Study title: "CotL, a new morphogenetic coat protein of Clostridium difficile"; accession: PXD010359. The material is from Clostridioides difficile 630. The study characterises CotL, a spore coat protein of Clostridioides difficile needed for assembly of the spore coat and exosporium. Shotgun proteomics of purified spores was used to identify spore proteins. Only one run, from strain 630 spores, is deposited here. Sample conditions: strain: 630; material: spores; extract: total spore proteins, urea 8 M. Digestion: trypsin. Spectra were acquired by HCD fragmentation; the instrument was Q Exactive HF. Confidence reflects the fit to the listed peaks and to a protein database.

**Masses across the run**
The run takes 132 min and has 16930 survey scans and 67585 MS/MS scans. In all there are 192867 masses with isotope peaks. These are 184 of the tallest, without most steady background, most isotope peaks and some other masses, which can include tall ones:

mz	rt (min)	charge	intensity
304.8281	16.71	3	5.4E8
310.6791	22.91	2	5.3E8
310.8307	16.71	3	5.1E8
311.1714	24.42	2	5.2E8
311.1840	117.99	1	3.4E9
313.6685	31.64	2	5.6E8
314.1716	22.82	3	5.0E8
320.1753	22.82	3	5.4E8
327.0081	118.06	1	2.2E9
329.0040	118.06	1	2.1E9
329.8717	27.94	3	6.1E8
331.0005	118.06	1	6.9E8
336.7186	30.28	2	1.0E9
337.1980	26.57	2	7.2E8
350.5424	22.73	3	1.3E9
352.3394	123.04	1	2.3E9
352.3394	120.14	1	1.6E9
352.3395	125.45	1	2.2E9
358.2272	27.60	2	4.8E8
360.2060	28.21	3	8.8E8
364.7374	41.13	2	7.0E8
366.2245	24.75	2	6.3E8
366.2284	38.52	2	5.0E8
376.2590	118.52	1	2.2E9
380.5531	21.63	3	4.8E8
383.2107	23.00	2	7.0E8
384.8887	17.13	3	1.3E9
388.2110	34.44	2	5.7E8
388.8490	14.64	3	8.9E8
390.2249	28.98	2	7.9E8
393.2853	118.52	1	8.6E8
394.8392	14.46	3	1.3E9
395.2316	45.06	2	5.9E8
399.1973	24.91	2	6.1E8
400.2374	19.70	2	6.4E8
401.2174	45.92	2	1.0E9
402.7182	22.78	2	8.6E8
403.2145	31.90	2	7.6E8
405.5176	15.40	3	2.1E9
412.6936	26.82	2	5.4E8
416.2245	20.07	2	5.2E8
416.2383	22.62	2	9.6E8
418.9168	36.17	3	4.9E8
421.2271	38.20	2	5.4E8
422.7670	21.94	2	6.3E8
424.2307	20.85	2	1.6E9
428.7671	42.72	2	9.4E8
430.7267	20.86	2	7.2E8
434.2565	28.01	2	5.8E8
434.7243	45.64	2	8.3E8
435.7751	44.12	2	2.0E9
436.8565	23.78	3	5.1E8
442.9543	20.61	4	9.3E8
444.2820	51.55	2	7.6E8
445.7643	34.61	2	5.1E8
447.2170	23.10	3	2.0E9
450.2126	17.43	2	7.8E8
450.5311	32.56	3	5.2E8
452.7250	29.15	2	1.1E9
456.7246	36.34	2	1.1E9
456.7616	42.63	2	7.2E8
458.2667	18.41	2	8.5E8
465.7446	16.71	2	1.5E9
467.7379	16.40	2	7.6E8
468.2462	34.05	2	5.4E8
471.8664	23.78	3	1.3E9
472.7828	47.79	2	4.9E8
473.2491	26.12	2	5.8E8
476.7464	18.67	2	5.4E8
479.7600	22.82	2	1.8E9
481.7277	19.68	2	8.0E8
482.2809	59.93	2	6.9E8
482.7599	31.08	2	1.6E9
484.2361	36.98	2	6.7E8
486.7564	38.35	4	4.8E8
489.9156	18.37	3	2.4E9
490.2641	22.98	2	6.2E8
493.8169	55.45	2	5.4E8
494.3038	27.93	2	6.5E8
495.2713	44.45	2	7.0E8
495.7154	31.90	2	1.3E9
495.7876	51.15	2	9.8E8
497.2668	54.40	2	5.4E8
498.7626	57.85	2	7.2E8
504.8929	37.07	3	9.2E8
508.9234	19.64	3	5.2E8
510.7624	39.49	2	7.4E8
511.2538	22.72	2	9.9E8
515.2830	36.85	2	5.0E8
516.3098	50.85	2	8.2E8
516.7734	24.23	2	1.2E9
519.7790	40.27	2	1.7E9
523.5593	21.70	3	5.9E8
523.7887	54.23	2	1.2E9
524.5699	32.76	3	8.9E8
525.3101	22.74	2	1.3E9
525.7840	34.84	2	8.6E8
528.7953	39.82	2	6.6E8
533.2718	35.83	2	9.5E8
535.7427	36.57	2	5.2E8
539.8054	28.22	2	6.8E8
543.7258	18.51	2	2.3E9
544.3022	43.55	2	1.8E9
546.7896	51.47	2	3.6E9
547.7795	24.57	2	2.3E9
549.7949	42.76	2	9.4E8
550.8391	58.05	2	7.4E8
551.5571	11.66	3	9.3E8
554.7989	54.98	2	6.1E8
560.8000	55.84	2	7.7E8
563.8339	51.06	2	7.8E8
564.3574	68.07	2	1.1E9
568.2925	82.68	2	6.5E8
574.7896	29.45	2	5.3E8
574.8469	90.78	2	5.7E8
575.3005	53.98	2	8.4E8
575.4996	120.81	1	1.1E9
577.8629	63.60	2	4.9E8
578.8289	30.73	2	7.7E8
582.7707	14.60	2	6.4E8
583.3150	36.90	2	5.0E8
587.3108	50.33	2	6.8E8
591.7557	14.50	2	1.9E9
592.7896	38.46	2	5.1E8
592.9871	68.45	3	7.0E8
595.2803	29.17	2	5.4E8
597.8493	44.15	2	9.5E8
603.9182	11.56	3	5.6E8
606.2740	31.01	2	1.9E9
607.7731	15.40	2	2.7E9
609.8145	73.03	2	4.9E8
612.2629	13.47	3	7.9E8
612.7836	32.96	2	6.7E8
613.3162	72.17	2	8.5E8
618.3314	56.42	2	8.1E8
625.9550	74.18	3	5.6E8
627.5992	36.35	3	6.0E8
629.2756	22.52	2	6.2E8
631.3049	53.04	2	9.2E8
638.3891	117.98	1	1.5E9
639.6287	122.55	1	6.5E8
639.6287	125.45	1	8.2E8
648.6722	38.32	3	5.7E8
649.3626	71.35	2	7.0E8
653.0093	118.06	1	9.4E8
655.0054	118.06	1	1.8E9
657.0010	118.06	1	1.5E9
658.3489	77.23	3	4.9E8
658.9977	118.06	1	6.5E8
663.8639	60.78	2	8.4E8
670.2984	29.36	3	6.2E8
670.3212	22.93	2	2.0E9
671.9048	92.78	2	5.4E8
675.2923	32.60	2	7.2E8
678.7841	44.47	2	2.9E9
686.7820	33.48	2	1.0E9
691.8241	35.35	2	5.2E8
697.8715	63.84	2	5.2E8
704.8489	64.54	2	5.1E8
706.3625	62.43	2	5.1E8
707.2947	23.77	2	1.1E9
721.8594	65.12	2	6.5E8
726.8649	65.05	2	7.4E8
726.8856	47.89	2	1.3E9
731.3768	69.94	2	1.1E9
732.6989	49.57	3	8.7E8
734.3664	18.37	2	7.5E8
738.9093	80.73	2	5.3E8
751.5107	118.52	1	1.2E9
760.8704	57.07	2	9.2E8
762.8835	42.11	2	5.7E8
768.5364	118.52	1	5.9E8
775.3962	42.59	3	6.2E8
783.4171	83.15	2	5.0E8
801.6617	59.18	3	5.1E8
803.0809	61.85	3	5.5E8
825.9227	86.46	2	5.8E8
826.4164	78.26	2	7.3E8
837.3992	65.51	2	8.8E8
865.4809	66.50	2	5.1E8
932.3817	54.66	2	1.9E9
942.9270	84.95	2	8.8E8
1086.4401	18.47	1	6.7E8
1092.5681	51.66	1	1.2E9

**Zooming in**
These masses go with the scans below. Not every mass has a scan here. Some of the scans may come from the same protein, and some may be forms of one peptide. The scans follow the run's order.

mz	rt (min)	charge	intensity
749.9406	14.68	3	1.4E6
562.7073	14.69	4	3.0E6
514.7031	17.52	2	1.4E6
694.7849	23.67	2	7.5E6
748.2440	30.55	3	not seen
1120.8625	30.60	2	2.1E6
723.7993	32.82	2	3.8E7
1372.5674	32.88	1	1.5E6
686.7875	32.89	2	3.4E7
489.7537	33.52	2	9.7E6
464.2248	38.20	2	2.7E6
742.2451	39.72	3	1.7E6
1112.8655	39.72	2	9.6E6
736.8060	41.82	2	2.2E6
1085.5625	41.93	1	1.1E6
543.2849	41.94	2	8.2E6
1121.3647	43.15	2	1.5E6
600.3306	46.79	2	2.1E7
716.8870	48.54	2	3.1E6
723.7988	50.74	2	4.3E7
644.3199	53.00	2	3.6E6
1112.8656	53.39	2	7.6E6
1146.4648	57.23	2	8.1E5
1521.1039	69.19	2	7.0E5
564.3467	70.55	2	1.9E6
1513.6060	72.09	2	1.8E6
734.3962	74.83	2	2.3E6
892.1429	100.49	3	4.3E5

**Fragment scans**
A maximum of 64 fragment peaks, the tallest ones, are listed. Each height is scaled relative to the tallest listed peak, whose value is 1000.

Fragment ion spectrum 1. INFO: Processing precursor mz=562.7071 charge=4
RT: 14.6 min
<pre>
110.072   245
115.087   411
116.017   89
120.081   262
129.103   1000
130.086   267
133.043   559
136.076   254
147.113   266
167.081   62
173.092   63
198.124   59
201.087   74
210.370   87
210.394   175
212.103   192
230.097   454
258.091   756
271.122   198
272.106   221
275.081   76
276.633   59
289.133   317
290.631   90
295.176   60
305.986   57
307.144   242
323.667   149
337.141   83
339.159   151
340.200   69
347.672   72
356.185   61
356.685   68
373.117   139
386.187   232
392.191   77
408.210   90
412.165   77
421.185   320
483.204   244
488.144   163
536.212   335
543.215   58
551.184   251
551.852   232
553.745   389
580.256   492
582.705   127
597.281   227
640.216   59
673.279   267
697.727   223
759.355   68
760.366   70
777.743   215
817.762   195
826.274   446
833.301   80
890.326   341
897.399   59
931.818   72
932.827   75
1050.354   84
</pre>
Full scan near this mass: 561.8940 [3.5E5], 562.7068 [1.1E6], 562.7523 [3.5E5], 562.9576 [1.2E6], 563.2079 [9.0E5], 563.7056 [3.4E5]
Assigned peaks: 129.103 y1-H2O; 258.091 b2; 133.043 imm(C(cam)); 580.256 b5-NH3; 230.097 a2; 826.274 y13++; 890.326 y7; 536.212 y4; 421.185 y3; 289.133 y2-H2O; 130.086 y1-NH3; 673.279 y5; 147.113 y1; 551.184 y13+++; 110.072 imm(H); 307.144 y2; 386.187 b3; 597.281 b5; 697.727 y11++; 777.743 y12++; 817.762 y13-NH3++; 212.103 PN internal; 488.144 PC[Carbamidomethyl]DD internal; 339.159 b6-NH3++; 373.117 PC[Carbamidomethyl]D internal; 582.705 y9++; 290.631 b5-NH3++; 1050.354 y8; 337.141 y5++; 833.301 y6; 275.081 NC[Carbamidomethyl] internal; 931.818 y15++; 347.672 b6++; 340.200 KPN internal; 640.216 y10++
Call: PC[Carbamidomethyl]KPNPC[Carbamidomethyl]DDNC[Carbamidomethyl]GC[Carbamidomethyl]HDNC[Carbamidomethyl]K, 0.99
From: Exosporium cysteine rich protein (CdeC, Q18AS2)

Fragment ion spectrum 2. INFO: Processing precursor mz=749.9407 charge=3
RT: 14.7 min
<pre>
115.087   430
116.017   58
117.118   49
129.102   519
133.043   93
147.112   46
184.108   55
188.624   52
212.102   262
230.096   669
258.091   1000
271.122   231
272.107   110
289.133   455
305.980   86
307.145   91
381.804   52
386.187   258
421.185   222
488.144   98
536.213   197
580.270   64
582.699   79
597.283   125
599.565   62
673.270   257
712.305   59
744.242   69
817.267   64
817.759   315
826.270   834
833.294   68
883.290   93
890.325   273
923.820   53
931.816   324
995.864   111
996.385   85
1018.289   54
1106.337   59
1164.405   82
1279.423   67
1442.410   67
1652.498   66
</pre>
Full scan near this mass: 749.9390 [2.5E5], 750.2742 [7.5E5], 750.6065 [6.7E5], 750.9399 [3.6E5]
Same neutral mass as scan 1, in a different charge state and at about the same time. Recurring here: scan 1's y3, y4, y5, y6, y7, y9++, y13++ and y15++.
Assigned peaks: 258.091 b2; 826.270 y13++; 230.096 a2; 129.102 y1-H2O; 289.133 y2-H2O; 931.816 y15++; 817.759 y13-NH3++; 890.325 y7; 212.102 PN internal; 386.187 b3; 673.270 y5; 421.185 y3; 536.213 y4; 597.283 b5; 995.864 y16++; 488.144 PC[Carbamidomethyl]DD internal; 883.290 y14++; 133.043 imm(C(cam)); 307.145 y2; 1164.405 y9; 582.699 y9++; 833.294 y6; 1279.423 y10; 817.267 y13-H2O++; 184.108 PN-CO internal; 147.112 y1
Call: PC[Carbamidomethyl]KPNPC[Carbamidomethyl]DDNC[Carbamidomethyl]GC[Carbamidomethyl]HDNC[Carbamidomethyl]K, 0.99
From: Exosporium cysteine rich protein (CdeC, Q18AS2)

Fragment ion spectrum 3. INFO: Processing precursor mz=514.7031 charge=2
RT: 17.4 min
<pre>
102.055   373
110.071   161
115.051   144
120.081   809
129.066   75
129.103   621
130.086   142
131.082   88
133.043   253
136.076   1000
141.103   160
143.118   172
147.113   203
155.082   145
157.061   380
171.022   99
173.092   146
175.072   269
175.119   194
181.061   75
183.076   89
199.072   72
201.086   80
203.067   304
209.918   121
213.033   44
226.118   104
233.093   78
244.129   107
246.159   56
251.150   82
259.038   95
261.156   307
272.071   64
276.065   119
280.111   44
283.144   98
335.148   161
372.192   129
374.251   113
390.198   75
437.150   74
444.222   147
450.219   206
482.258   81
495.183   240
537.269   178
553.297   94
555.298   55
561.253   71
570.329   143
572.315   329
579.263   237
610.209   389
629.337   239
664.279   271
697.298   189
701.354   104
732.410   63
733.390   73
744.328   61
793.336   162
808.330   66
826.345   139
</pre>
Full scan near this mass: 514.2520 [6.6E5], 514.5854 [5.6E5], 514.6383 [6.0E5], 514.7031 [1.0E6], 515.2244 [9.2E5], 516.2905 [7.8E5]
Assigned peaks: 120.081 imm(F); 129.103 y1-H2O; 102.055 imm(E); 261.156 y2; 203.067 b2; 175.072 a2; 133.043 imm(C(cam)); 147.113 y1; 697.298 y5; 537.269 y4; 130.086 y1-NH3; 826.345 y6; 372.192 y3-H2O; 244.129 y2-NH3; 390.198 y3; 437.150 EC[Carbamidomethyl]F internal; 808.330 y6-H2O
Call: SDEC[Carbamidomethyl]FENK, 0.99
From: Exosporium cysteine rich protein (CdeC, Q18AS2)

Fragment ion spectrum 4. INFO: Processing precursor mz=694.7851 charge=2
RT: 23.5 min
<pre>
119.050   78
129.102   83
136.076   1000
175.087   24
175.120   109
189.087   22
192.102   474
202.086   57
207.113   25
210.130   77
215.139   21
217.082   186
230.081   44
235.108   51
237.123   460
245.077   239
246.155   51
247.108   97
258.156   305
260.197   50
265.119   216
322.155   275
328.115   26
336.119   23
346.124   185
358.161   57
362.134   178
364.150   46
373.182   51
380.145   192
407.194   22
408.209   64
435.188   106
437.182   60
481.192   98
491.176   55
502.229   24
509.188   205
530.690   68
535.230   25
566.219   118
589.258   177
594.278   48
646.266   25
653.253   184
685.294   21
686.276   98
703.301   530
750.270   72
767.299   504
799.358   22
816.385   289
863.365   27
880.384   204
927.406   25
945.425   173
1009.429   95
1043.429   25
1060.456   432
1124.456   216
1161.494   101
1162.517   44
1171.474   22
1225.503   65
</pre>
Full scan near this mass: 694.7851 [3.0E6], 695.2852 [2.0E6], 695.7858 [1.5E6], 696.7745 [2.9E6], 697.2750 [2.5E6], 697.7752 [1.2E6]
Assigned peaks: 136.076 imm(Y); 703.301 y6-CH4SO; 767.299 y6; 237.123 a2; 1060.456 y9-CH4SO; 258.156 y2-CH4SO; 816.385 y7-CH4SO; 322.155 y2; 245.077 DE internal; 265.119 b2; 1124.456 y9; 509.188 b4; 880.384 y7; 380.145 b3; 217.082 TD internal; 346.124 TDE internal; 653.253 y5; 362.134 b3-H2O; 589.258 y5-CH4SO; 945.425 y8-CH4SO; 175.120 y1; 481.192 a4; 686.276 parent-NH3++; 247.108 b2-H2O; 1009.429 y8; 750.270 y6-NH3; 1225.503 y10; 437.182 y3; 358.161 DEI internal; 491.176 b4-H2O; 373.182 y3-CH4SO; 863.365 y7-NH3; 328.115 TDE-H2O internal; 502.229 y4-CH4SO; 189.087 TD-CO internal
Call: YTDEINSEDM[Oxidation]R, 0.99
From: Exosporium cysteine rich protein (CdeC, Q18AS2)

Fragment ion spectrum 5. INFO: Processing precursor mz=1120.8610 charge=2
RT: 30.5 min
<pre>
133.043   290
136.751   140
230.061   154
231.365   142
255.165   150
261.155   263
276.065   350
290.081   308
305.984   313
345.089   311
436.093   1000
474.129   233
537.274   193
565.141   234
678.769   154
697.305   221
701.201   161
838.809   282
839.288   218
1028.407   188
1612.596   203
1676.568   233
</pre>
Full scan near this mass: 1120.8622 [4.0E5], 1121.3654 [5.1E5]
Compared with scan 3, the neutral mass is about 1212.32 Da heavier. Shared peaks include scan 3's y2, y4 and y5.
Assigned peaks: 436.093 b3; 276.065 b2; 290.081 C[Carbamidomethyl]E internal; 133.043 a1; 838.809 y13++; 261.155 y2; 565.141 b4; 1676.568 y13; 697.305 y5; 1612.596 y13-CH4SO; 537.274 y4; 1028.407 y8
Call: C[Carbamidomethyl]DC[Carbamidomethyl]EPC[Carbamidomethyl]EM[Oxidation]DSDEC[Carbamidomethyl]FENK, 0.90
From: Exosporium cysteine rich protein (CdeC, Q18AS2)

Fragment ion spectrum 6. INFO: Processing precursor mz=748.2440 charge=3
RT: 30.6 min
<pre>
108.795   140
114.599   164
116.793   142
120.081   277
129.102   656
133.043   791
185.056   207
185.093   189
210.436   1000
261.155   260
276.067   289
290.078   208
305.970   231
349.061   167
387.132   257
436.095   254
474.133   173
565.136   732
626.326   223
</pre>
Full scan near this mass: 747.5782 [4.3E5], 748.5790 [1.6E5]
Assigned peaks: 133.043 a1; 565.136 b4; 129.102 y1-H2O; 276.067 b2; 120.081 imm(F); 261.155 y2; 387.132 C[Carbamidomethyl]EP internal; 436.095 b3; 290.078 C[Carbamidomethyl]E internal
Call: C[Carbamidomethyl]DC[Carbamidomethyl]EPC[Carbamidomethyl]EM[Oxidation]DSDEC[Carbamidomethyl]FENK selected as M+2, 0.80
From: Exosporium cysteine rich protein (CdeC, Q18AS2), if the peptide is right

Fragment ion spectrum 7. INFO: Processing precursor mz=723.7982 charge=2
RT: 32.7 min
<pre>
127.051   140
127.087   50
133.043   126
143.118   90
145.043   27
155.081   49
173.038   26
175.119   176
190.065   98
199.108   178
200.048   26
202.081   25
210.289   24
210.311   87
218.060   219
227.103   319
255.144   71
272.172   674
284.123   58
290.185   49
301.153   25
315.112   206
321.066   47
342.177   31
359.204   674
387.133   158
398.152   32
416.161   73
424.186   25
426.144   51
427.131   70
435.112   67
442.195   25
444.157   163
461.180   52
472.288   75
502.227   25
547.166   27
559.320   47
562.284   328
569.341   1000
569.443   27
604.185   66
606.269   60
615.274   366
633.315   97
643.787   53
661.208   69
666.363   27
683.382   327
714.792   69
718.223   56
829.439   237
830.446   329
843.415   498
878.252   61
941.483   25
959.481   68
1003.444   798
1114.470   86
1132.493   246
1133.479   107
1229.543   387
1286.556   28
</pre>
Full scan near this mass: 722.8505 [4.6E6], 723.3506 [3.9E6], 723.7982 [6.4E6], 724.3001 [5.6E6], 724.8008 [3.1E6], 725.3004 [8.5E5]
Assigned peaks: 569.341 y5; 1003.444 y8; 272.172 y2; 359.204 y3; 843.415 y7; 1229.543 y10; 615.274 y10++; 683.382 y6; 227.103 PE internal; 1132.493 y9; 218.060 b2; 315.112 b3; 199.108 PE-CO internal; 175.119 y1; 444.157 b4; 387.133 PEC[Carbamidomethyl] internal; 133.043 a1; 190.065 a2; 1114.470 y9-H2O; 472.288 y4; 416.161 a4; 255.144 y2-NH3; 714.792 parent-H2O++; 661.208 PEC[Carbamidomethyl]C[Carbamidomethyl]N internal; 435.112 C[Carbamidomethyl]C[Carbamidomethyl]N internal; 604.185 b5; 878.252 b7; 606.269 y10-H2O++; 284.123 GPE internal; 643.787 y11++; 426.144 b4-H2O; 127.087 GP-CO internal; 155.081 GP internal; 321.066 C[Carbamidomethyl]C[Carbamidomethyl] internal; 342.177 y3-NH3; 1286.556 y11; 547.166 PEC[Carbamidomethyl]C[Carbamidomethyl] internal; 666.363 y6-NH3; 200.048 b2-H2O; 502.227 y8++
Call: C[Carbamidomethyl]GPEC[Carbamidomethyl]C[Carbamidomethyl]NPISPR, 0.99
From: Exosporium cysteine rich protein (CdeC, Q18AS2)

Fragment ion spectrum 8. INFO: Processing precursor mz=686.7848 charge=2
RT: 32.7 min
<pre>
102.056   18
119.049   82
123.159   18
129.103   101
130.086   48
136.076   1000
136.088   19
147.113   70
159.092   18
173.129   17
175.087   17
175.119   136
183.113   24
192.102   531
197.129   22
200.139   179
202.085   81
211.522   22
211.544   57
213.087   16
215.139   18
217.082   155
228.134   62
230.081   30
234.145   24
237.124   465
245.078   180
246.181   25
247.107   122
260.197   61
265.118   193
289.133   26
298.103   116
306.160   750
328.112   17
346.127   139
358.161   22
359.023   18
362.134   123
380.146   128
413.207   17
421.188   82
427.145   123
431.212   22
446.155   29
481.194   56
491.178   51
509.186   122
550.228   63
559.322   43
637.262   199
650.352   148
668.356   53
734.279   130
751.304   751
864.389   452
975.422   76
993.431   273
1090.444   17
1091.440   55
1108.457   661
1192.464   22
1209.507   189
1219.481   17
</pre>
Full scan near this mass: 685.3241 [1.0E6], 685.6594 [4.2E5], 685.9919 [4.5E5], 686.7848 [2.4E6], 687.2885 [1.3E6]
Relative to scan 4, this peptide measures about 16.00 Da lighter. Recurring here: that scan's b2, b3, b4 and y1. Shifted by that mass: scan 4's y2 to 306.160, y3 to 421.188, y5 to 637.262, y6 to 751.304, y7 to 864.389.
Assigned peaks: 136.076 imm(Y); 751.304 y6; 306.160 y2; 1108.457 y9; 237.124 a2; 864.389 y7; 993.431 y8; 637.262 y5; 265.118 b2; 1209.507 y10; 245.078 DE internal; 200.139 IN-CO internal; 217.082 TD internal; 346.127 TDE internal; 175.119 y1; 734.279 y6-NH3; 380.146 b3; 362.134 b3-H2O; 247.107 b2-H2O; 509.186 b4; 421.188 y3; 975.422 y8-H2O; 550.228 y4; 228.134 IN internal; 481.194 a4; 1091.440 y9-NH3; 491.178 b4-H2O; 446.155 NSED internal; 289.133 y2-NH3; 358.161 DEI internal; 102.056 imm(E); 328.112 TDE-H2O internal; 1090.444 y9-H2O
Call: YTDEINSEDMR, 0.99
From: Exosporium cysteine rich protein (CdeC, Q18AS2)

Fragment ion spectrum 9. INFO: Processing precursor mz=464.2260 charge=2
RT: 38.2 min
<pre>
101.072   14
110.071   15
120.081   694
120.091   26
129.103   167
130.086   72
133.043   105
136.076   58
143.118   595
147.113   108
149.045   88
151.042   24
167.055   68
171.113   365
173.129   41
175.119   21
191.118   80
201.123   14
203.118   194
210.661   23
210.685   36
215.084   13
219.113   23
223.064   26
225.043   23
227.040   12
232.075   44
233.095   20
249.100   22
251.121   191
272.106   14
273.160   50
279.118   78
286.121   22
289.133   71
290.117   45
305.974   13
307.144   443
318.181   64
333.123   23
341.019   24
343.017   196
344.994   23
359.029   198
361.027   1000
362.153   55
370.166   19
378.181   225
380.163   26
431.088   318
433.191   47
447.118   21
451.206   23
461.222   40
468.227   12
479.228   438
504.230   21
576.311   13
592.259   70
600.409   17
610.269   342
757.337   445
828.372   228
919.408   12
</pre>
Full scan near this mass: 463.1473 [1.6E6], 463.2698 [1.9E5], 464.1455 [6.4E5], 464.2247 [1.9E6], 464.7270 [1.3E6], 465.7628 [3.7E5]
Assigned peaks: 120.081 imm(F); 143.118 a2; 757.337 y6; 307.144 y2; 479.228 y4; 171.113 b2; 610.269 y5; 828.372 y7; 378.181 y3; 251.121 FM-CO internal; 129.103 y1-H2O; 147.113 y1; 133.043 imm(C(cam)); 191.118 AF-CO internal; 279.118 FM internal; 130.086 y1-NH3; 289.133 y2-H2O; 592.259 y5-H2O; 318.181 b3; 362.153 FMT-H2O internal; 290.117 y2-NH3; 232.075 AC[Carbamidomethyl] internal; 461.222 y4-H2O; 380.163 FMT internal; 219.113 AF internal; 333.123 TAC[Carbamidomethyl] internal; 233.095 MT internal; 370.166 y6-H2O++; 215.084 MT-H2O internal
Call: VAFMTAC[Carbamidomethyl]K, 0.99
From: Transcriptional regulator, RpiR family (CD630_20480, Q188B6)

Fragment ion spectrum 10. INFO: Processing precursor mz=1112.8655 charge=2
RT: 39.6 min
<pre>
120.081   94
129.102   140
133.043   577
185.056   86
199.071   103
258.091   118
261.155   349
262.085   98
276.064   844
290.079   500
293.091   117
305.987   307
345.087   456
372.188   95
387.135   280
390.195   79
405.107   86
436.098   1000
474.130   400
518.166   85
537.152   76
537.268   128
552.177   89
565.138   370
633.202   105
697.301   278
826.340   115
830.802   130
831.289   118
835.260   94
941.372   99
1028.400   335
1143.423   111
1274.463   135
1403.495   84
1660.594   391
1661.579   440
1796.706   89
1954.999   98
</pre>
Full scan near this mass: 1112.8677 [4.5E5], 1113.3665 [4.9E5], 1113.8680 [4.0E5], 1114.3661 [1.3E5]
Relative to scan 5, this peptide measures about 15.99 Da lighter. Recurring here: that scan's b2, b3, b4, y2, y4, y5 and y8. Moved by the same mass, divided by the ion's charge: that scan's y13 to 1660.594, y13++ to 830.802.
Assigned peaks: 436.098 b3; 276.064 b2; 133.043 a1; 290.079 C[Carbamidomethyl]E internal; 1660.594 y13; 565.138 b4; 261.155 y2; 1028.400 y8; 387.135 C[Carbamidomethyl]EP internal; 697.301 y5; 129.102 y1-H2O; 1274.463 y10; 830.802 y13++; 537.268 y4; 258.091 PC[Carbamidomethyl] internal; 826.340 y6; 1143.423 y9; 633.202 PC[Carbamidomethyl]EMD internal; 941.372 y7; 262.085 C[Carbamidomethyl]E-CO internal; 372.188 y3-H2O; 120.081 imm(F); 552.177 DEC[Carbamidomethyl]F internal; 405.107 DC[Carbamidomethyl]E internal; 1403.495 y11; 390.195 y3
Call: C[Carbamidomethyl]DC[Carbamidomethyl]EPC[Carbamidomethyl]EMDSDEC[Carbamidomethyl]FENK, 0.99
From: Exosporium cysteine rich protein (CdeC, Q18AS2)

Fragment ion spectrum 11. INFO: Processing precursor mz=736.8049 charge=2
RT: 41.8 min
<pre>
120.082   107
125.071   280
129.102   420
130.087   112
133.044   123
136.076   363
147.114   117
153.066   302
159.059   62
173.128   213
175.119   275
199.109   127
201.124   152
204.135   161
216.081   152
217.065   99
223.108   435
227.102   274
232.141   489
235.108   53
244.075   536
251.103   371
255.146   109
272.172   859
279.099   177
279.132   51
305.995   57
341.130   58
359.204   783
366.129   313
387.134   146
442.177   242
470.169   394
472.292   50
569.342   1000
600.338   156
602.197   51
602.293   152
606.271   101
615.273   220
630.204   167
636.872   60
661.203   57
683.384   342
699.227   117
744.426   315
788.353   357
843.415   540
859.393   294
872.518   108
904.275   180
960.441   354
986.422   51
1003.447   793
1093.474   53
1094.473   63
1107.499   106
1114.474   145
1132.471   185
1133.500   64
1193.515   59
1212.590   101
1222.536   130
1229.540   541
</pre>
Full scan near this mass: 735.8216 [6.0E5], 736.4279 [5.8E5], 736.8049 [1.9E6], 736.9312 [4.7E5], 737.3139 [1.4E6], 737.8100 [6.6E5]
Against scan 7, this peptide measures about 26.01 Da heavier. Recurring here: that scan's y3, y4, y5, y6, y7, y8, y10 and y10++. Moved by the same mass: that scan's b2 to 244.075, b3 to 341.130, b4 to 470.169, b5 to 630.204, b7 to 904.275.
Assigned peaks: 569.342 y5; 272.172 y2; 1003.447 y8; 359.204 y3; 1229.540 y10; 843.415 y7; 244.075 b2; 470.169 b4; 683.384 y6; 175.119 y1; 227.102 PE internal; 442.177 a4; 615.273 y10++; 173.128 IS-CO internal; 904.275 b7; 630.204 b5; 216.081 a2; 201.124 IS internal; 387.134 PEC[Carbamidomethyl] internal; 1114.474 y9-H2O; 199.109 PE-CO internal; 133.044 imm(C(cam)); 255.146 y2-NH3; 606.271 y10-H2O++; 159.059 a1; 341.130 b3; 661.203 PEC[Carbamidomethyl]C[Carbamidomethyl]N internal; 986.422 y8-NH3; 472.292 y4
Call: [Delta:H(2)C(2)]-C[Carbamidomethyl]GPEC[Carbamidomethyl]C[Carbamidomethyl]NPISPR, 0.90
From: Exosporium cysteine rich protein (CdeC, Q18AS2)

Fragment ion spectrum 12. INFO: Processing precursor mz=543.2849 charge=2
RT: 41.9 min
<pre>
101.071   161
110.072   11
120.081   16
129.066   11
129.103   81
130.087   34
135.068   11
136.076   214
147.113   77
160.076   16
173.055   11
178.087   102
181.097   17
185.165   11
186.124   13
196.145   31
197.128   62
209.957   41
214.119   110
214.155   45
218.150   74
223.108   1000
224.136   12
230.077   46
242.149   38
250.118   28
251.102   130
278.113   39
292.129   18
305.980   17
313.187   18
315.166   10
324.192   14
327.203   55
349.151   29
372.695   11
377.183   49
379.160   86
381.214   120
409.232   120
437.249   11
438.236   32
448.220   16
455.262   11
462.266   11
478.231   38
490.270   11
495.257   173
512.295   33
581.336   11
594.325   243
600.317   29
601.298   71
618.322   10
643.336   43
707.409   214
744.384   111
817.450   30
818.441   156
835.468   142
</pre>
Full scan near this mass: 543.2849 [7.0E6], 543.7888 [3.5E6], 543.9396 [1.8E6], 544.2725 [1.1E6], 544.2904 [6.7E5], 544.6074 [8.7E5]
Assigned peaks: 223.108 a2; 594.325 y5; 136.076 imm(Y); 707.409 y6; 495.257 y4; 101.071 imm(Q); 818.441 y7-NH3; 835.468 y7; 251.102 b2; 381.214 y3; 214.119 VN internal; 379.160 b3; 129.103 y1-H2O; 147.113 y1; 218.150 y2; 327.203 IVN internal; 377.183 VNY internal; 214.155 QI-CO internal; 278.113 NY internal; 478.231 y4-NH3; 242.149 QI internal; 130.087 y1-NH3; 349.151 NYA internal; 250.118 NY-CO internal; 292.129 YQ internal; 448.220 VNYA internal; 186.124 VN-CO internal; 455.262 QIVN internal; 490.270 IVNY internal
Call: SYQIVNYAK, 0.99
From: Transcriptional regulator, RpiR family (CD630_20480, Q188B6)

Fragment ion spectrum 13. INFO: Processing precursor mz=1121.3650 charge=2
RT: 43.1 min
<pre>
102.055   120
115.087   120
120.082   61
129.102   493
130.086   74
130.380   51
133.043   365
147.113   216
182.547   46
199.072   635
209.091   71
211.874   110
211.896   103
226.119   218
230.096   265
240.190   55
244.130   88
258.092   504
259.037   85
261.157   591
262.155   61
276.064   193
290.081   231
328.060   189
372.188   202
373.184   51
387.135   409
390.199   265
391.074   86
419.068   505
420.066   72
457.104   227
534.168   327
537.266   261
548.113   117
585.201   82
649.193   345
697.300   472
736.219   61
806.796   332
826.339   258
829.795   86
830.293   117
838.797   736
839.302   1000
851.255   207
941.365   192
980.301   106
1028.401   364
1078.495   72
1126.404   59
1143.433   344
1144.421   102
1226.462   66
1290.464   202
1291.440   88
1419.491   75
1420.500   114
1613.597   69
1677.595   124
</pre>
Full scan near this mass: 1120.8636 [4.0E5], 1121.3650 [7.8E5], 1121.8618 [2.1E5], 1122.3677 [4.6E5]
Assigned peaks: 839.302 y13++ isotope; 838.797 y13++; 261.157 y2; 129.102 y1-H2O; 697.300 y5; 387.135 C[Carbamidomethyl]EP internal; 133.043 a1; 1028.401 y8; 649.193 PC[Carbamidomethyl]EM[Oxidation]D internal; 1143.433 y9; 806.796 y13-CH4SO++; 534.168 PC[Carbamidomethyl]EM[Oxidation] internal; 390.199 y3; 537.266 y4; 826.339 y6; 147.113 y1; 372.188 y3-H2O; 1290.464 y10; 276.064 b2; 941.365 y7; 102.055 imm(E); 830.293 y13-NH3++; 1420.500 y11 isotope; 244.130 y2-NH3; 829.795 y13-H2O++; 1419.491 y11; 130.086 y1-NH3; 1226.462 y10-CH4SO; 120.082 imm(F); 1126.404 y9-NH3
Call: C[Carbamidomethyl]DC[Carbamidomethyl]EPC[Carbamidomethyl]EM[Oxidation]DSDEC[Carbamidomethyl]FENK selected as M+1, 0.99
From: Exosporium cysteine rich protein (CdeC, Q18AS2)

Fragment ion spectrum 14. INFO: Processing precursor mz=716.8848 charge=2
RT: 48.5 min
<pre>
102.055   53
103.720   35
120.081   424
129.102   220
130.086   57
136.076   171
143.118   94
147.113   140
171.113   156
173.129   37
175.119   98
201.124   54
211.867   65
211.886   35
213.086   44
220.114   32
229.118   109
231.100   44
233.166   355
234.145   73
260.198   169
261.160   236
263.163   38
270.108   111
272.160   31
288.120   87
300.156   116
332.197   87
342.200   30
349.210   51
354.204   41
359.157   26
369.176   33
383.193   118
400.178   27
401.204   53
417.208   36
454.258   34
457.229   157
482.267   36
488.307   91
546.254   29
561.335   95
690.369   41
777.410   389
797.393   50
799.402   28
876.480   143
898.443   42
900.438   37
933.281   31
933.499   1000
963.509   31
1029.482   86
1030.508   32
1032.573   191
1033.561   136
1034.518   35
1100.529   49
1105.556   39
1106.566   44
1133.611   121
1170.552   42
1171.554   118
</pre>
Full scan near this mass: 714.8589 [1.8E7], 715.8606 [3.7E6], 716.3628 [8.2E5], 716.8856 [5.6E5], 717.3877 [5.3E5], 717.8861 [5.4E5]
Assigned peaks: 933.499 y9; 777.410 y7; 1032.573 y10; 171.113 b2; 876.480 y8; 1133.611 y11; 383.193 b4-H2O; 300.156 b3; 270.108 GET-H2O internal; 175.119 y1; 561.335 y5; 143.118 a2; 288.120 GET internal; 401.204 b4; 102.055 imm(E); 272.160 a3
Call: LGETVGVSESTVVR, 0.99
From: Transcriptional regulator, RpiR family (CD630_20480, Q188B6)

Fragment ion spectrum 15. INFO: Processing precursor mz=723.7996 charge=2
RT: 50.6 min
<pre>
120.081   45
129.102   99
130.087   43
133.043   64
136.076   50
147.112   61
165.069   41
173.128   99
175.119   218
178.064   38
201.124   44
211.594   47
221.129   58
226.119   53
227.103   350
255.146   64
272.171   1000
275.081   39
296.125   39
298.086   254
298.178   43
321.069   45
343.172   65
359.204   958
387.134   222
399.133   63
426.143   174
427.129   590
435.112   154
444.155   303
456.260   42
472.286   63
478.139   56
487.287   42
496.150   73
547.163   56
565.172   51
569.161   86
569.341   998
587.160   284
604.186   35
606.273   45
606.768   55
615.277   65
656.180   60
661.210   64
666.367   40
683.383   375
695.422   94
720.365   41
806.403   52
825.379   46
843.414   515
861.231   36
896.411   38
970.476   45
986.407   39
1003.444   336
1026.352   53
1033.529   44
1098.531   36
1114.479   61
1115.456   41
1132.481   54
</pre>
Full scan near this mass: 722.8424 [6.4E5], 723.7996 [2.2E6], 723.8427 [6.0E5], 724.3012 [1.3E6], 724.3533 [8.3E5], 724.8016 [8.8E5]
Same precursor as scan 7, but 18 min later. Shared peaks include that scan's y3, y4, y5, y6, y7, y8, y9 and y10++.
Assigned peaks: 272.171 y2; 569.341 y5; 359.204 y3; 843.414 y7; 683.383 y6; 227.103 PE internal; 1003.444 y8; 444.155 b4; 387.134 PEC[Carbamidomethyl] internal; 175.119 y1; 426.143 b4-H2O; 435.112 C[Carbamidomethyl]C[Carbamidomethyl]N internal; 173.128 IS-CO internal; 615.277 y10++; 133.043 a1; 255.146 y2-NH3; 661.210 PEC[Carbamidomethyl]C[Carbamidomethyl]N internal; 472.286 y4; 1114.479 y9-H2O; 547.163 PEC[Carbamidomethyl]C[Carbamidomethyl] internal; 1132.481 y9; 321.069 C[Carbamidomethyl]C[Carbamidomethyl] internal; 606.273 y10-H2O++; 201.124 IS internal; 298.178 PIS internal; 1115.456 y9-NH3; 275.081 C[Carbamidomethyl]N internal; 861.231 b7-NH3; 604.186 b5
Call: C[Carbamidomethyl]GPEC[Carbamidomethyl]C[Carbamidomethyl]NPISPR, 0.99
From: Exosporium cysteine rich protein (CdeC, Q18AS2)

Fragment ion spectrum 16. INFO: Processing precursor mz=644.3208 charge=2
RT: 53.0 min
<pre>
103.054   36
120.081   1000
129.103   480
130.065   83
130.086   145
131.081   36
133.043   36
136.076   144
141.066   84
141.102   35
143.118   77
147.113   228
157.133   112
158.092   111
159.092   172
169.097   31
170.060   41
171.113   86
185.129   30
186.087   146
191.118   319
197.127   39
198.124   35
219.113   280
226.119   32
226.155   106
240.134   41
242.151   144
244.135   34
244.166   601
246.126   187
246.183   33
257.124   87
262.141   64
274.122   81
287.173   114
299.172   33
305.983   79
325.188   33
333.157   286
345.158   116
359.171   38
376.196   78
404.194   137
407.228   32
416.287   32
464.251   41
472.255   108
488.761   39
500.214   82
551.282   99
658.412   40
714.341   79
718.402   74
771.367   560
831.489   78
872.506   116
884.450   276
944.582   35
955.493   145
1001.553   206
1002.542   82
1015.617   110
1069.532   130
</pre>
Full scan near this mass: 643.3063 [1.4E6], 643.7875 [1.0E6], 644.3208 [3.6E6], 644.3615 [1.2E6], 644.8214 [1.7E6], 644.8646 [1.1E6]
Assigned peaks: 120.081 imm(F); 244.166 y2; 771.367 y7; 129.103 y1-H2O; 191.118 a2; 333.157 b3; 219.113 b2; 884.450 y8; 147.113 y1; 186.087 AN internal; 130.086 y1-NH3; 955.493 y9; 242.151 ALG internal; 136.076 imm(Y); 404.194 b4; 1069.532 y10; 157.133 AL-CO internal; 158.092 AN-CO internal; 226.155 y2-H2O; 551.282 y5; 257.124 ANA internal; 171.113 LG internal; 714.341 y6; 376.196 a4; 143.118 LG-CO internal; 464.251 y4; 299.172 NAL internal; 407.228 y3; 185.129 AL internal
Call: FANALGYSGYPK, 0.99
From: Transcriptional regulator, RpiR family (CD630_20480, Q188B6)

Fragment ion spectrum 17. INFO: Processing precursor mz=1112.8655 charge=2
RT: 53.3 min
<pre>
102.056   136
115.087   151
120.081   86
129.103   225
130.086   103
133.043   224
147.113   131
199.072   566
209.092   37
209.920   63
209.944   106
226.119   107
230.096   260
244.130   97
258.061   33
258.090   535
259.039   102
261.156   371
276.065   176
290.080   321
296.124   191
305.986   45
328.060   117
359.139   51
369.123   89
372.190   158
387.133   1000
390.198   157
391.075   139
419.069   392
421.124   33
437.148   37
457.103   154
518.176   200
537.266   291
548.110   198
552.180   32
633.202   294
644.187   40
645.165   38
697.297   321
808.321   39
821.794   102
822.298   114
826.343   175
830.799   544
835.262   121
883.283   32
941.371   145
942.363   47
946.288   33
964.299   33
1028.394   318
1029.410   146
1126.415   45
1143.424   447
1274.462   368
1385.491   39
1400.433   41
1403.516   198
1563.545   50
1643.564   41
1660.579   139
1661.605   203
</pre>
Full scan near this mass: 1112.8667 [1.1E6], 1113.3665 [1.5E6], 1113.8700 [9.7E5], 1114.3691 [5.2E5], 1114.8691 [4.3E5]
The same precursor as scan 10, but 14 min later. Shared peaks include scan 10's y6, y7, y8, y9, y10, y11, y13 and y13++.
Assigned peaks: 387.133 C[Carbamidomethyl]EP internal; 830.799 y13++; 258.090 PC[Carbamidomethyl] internal; 1143.424 y9; 261.156 y2; 1274.462 y10; 290.080 C[Carbamidomethyl]E internal; 697.297 y5; 1028.394 y8; 633.202 PC[Carbamidomethyl]EMD internal; 537.266 y4; 230.096 PC[Carbamidomethyl]-CO internal; 129.103 y1-H2O; 133.043 a1; 518.176 PC[Carbamidomethyl]EM internal; 1403.516 y11; 276.065 b2; 826.343 y6; 372.190 y3-H2O; 390.198 y3; 941.371 y7; 1660.579 y13; 102.056 imm(E); 147.113 y1; 822.298 y13-H2O++ isotope; 130.086 y1-NH3; 821.794 y13-H2O++; 244.130 y2-NH3; 369.123 C[Carbamidomethyl]EP-H2O internal; 120.081 imm(F); 1563.545 y12; 1643.564 y13-NH3; 644.187 b5-H2O; 1385.491 y11-H2O; 808.321 y6-H2O; 437.148 EC[Carbamidomethyl]F internal; 552.180 DEC[Carbamidomethyl]F internal
Call: C[Carbamidomethyl]DC[Carbamidomethyl]EPC[Carbamidomethyl]EMDSDEC[Carbamidomethyl]FENK, 0.99
From: Exosporium cysteine rich protein (CdeC, Q18AS2)

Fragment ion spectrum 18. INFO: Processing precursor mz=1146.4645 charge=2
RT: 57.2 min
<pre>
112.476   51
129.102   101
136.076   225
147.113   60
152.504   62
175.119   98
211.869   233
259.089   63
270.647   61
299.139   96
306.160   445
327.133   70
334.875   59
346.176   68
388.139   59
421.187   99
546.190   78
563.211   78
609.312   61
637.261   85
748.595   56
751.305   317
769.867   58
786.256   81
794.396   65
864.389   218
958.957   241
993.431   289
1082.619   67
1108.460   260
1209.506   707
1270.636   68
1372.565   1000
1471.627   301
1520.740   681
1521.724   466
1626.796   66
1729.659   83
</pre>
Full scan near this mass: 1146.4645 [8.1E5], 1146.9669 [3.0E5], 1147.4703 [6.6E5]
Against scan 8, this peptide measures about 919.36 Da heavier. Recurring here: that scan's y2, y3, y5, y6, y7, y8, y9 and y10.
Assigned peaks: 1372.565 y11; 1209.506 y10; 306.160 y2; 751.305 y6; 1471.627 y12; 993.431 y8; 1108.460 y9; 136.076 imm(Y); 864.389 y7; 421.187 y3; 175.119 y1; 637.261 y5; 563.211 b5; 546.190 b5-NH3
Call: STMNEEEVYTDEINSEDMR, 0.99
From: Exosporium cysteine rich protein (CdeC, Q18AS2)

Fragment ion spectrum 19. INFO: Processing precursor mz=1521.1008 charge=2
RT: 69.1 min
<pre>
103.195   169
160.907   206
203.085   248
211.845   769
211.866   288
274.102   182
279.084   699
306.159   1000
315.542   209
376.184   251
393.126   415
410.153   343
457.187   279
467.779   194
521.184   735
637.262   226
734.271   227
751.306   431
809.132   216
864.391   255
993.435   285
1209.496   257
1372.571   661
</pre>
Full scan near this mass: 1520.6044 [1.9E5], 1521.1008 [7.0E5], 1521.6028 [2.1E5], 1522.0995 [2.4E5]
Assigned peaks: 306.159 y2; 521.184 b4; 279.084 b2; 1372.571 y11; 751.306 y6; 393.126 b3; 993.435 y8; 457.187 b4-CH4SO; 1209.496 y10; 864.391 y7; 734.271 y6-NH3; 637.262 y5
Call: M[Oxidation]MNQPMSTMNEEEVYTDEINSEDMR selected as M+1, 0.55 or MM[Oxidation]NQPMSTMNEEEVYTDEINSEDMR selected as M+1, 0.30 or M[Oxidation]MNQPMSTMN[Deamidated]EEEVYTDEINSEDMR, 0.05
From: Exosporium cysteine rich protein (CdeC, Q18AS2)

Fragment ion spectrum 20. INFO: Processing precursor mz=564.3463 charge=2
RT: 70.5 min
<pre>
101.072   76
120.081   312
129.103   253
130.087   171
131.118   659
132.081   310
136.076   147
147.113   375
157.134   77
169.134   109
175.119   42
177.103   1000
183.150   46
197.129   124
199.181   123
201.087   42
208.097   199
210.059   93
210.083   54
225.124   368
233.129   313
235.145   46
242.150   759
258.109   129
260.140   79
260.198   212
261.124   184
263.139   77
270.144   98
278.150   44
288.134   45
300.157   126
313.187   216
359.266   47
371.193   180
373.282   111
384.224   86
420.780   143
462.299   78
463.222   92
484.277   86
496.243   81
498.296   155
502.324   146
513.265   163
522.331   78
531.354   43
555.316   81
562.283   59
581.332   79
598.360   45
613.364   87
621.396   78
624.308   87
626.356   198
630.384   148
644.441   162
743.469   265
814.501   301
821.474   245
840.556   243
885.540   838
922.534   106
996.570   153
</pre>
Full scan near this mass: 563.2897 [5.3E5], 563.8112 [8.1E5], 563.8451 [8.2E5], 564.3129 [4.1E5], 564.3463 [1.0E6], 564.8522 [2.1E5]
Assigned peaks: 885.540 y8; 242.150 b2; 147.113 y1; 225.124 b2-NH3; 814.501 y7; 743.469 y6; 129.103 y1-H2O; 313.187 b3; 260.198 y2; 371.193 LQE internal; 130.087 y1-NH3; 498.296 y9-H2O++; 996.570 y9-NH3; 630.384 y5; 502.324 y4; 373.282 y3; 484.277 LQEL internal; 384.224 b4; 101.072 imm(Q)
Call: LQAALQELIK selected as M+1, 0.99
From: Transcriptional regulator, RpiR family (CD630_20480, Q188B6)

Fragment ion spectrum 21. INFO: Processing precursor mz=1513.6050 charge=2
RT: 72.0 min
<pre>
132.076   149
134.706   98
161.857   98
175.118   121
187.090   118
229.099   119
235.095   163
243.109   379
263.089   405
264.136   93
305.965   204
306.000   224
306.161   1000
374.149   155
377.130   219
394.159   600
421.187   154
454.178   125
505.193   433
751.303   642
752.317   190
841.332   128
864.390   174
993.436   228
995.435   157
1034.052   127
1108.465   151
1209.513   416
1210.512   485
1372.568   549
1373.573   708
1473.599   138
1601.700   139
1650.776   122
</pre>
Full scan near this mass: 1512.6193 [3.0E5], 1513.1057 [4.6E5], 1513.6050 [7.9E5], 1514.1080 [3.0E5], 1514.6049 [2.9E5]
Assigned peaks: 306.161 y2; 1373.573 y11 isotope; 751.303 y6; 1372.568 y11; 1210.512 y10 isotope; 505.193 b4; 1209.513 y10; 263.089 b2; 243.109 NQ internal; 993.436 y8; 377.130 b3; 864.390 y7; 235.095 a2; 374.149 MNQ internal; 421.187 y3; 1108.465 y9; 175.118 y1; 229.099 PM internal
Call: MMNQPMSTMNEEEVYTDEINSEDMR selected as M+2, 0.90 or MMNQPMSTMN[Deamidated]EEEVYTDEINSEDMR selected as M+1, 0.10
Deamidation and a 13C precursor both add about 1 Da.
From: Exosporium cysteine rich protein (CdeC, Q18AS2)

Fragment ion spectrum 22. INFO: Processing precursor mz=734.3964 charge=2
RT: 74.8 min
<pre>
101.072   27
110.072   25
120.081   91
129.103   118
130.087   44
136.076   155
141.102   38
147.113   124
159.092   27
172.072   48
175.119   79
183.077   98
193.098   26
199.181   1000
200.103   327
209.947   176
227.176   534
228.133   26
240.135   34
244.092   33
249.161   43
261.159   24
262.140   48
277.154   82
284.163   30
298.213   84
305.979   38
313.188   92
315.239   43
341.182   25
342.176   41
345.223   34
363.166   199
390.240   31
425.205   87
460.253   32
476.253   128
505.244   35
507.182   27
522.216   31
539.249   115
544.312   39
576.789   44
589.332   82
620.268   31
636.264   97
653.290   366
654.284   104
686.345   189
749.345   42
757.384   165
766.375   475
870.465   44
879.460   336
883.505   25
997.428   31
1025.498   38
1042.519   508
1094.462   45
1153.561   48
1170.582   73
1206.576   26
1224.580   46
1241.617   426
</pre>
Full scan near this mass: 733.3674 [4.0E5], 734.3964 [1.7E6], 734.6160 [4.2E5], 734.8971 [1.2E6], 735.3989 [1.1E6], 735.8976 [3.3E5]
Assigned peaks: 199.181 a2; 227.176 b2; 1042.519 y8; 766.375 y6; 1241.617 y10; 653.290 y5; 879.460 y7; 200.103 AQ internal; 363.166 AQY internal; 136.076 imm(Y); 476.253 IAQY internal; 147.113 y1; 129.103 y1-H2O; 539.249 y4; 636.264 y5-NH3; 313.188 IAQ internal; 425.205 y3; 298.213 b3; 277.154 YI internal; 589.332 b5; 1170.582 y9; 262.140 y2; 1153.561 y9-NH3; 130.087 y1-NH3; 576.789 y9-H2O++; 249.161 YI-CO internal; 749.345 y6-NH3; 342.176 LNN internal; 1025.498 y8-NH3; 505.244 LNNY internal; 522.216 y4-NH3; 390.240 YIL internal; 101.072 imm(Q); 507.182 NNYD internal; 228.133 LN internal
Call: LIAQYILNNYDK, 0.99
From: Transcriptional regulator, RpiR family (CD630_20480, Q188B6)

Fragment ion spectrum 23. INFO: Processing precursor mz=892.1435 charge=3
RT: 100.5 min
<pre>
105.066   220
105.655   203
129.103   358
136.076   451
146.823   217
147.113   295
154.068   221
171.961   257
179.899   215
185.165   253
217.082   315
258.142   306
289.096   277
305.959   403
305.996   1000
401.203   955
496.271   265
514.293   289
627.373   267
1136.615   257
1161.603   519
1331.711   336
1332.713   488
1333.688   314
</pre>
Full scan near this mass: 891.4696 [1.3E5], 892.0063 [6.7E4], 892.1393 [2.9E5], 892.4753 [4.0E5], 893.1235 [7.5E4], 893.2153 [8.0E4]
Assigned peaks: no ion series assigned
Call: no reliable match

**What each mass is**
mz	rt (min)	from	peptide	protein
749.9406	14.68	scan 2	PC[Carbamidomethyl]KPNPC[Carbamidomethyl]DDNC[Carbamidomethyl]GC[Carbamidomethyl]HDNC[Carbamidomethyl]K	CdeC
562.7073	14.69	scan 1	PC[Carbamidomethyl]KPNPC[Carbamidomethyl]DDNC[Carbamidomethyl]GC[Carbamidomethyl]HDNC[Carbamidomethyl]K	CdeC
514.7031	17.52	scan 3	SDEC[Carbamidomethyl]FENK	CdeC
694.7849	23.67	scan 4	YTDEINSEDM[Oxidation]R	CdeC
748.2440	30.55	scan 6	C[Carbamidomethyl]DC[Carbamidomethyl]EPC[Carbamidomethyl]EM[Oxidation]DSDEC[Carbamidomethyl]FENK selected as M+2 (uncertain)	CdeC, if the peptide is right
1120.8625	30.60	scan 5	C[Carbamidomethyl]DC[Carbamidomethyl]EPC[Carbamidomethyl]EM[Oxidation]DSDEC[Carbamidomethyl]FENK	CdeC
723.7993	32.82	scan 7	C[Carbamidomethyl]GPEC[Carbamidomethyl]C[Carbamidomethyl]NPISPR	CdeC
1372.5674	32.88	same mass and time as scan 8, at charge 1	YTDEINSEDMR	CdeC
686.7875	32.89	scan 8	YTDEINSEDMR	CdeC
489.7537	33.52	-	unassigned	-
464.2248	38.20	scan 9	VAFMTAC[Carbamidomethyl]K	Transcriptional regulator, RpiR family (Q188B6)
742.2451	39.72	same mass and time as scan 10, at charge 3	C[Carbamidomethyl]DC[Carbamidomethyl]EPC[Carbamidomethyl]EMDSDEC[Carbamidomethyl]FENK	CdeC
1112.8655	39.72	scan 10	C[Carbamidomethyl]DC[Carbamidomethyl]EPC[Carbamidomethyl]EMDSDEC[Carbamidomethyl]FENK	CdeC
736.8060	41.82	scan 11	[Delta:H(2)C(2)]-C[Carbamidomethyl]GPEC[Carbamidomethyl]C[Carbamidomethyl]NPISPR	CdeC
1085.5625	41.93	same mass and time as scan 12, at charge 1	SYQIVNYAK	Transcriptional regulator, RpiR family (Q188B6)
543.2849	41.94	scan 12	SYQIVNYAK	Transcriptional regulator, RpiR family (Q188B6)
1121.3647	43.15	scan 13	C[Carbamidomethyl]DC[Carbamidomethyl]EPC[Carbamidomethyl]EM[Oxidation]DSDEC[Carbamidomethyl]FENK selected as M+1	CdeC
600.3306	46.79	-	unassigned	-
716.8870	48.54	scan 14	LGETVGVSESTVVR	Transcriptional regulator, RpiR family (Q188B6)
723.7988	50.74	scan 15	C[Carbamidomethyl]GPEC[Carbamidomethyl]C[Carbamidomethyl]NPISPR	CdeC
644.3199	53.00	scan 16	FANALGYSGYPK	Transcriptional regulator, RpiR family (Q188B6)
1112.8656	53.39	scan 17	C[Carbamidomethyl]DC[Carbamidomethyl]EPC[Carbamidomethyl]EMDSDEC[Carbamidomethyl]FENK	CdeC
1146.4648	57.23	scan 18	STMNEEEVYTDEINSEDMR	CdeC
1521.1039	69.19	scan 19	M[Oxidation]MNQPMSTMNEEEVYTDEINSEDMR selected as M+1 (modification uncertain)	CdeC
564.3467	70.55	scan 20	LQAALQELIK selected as M+1	Transcriptional regulator, RpiR family (Q188B6)
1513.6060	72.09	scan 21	MMNQPMSTMNEEEVYTDEINSEDMR selected as M+2	CdeC
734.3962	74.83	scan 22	LIAQYILNNYDK	Transcriptional regulator, RpiR family (Q188B6)
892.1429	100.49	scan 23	unassigned	-

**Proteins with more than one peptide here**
- Scans 1, 2, 3, 4, 5, 7, 8, 10, 11, 13, 15, 17, 18, 19 and 21: 7 peptides of Exosporium cysteine rich protein (CdeC, Q18AS2). These scans cover residues 11-35 and 74-120 of its 405 residues. Scan 6 may belong here too.
- Scans 9, 12, 14, 16, 20 and 22: 6 peptides of Transcriptional regulator, RpiR family (CD630_20480, Q188B6). These scans cover residues 30-85 and 204-212 of its 290 residues.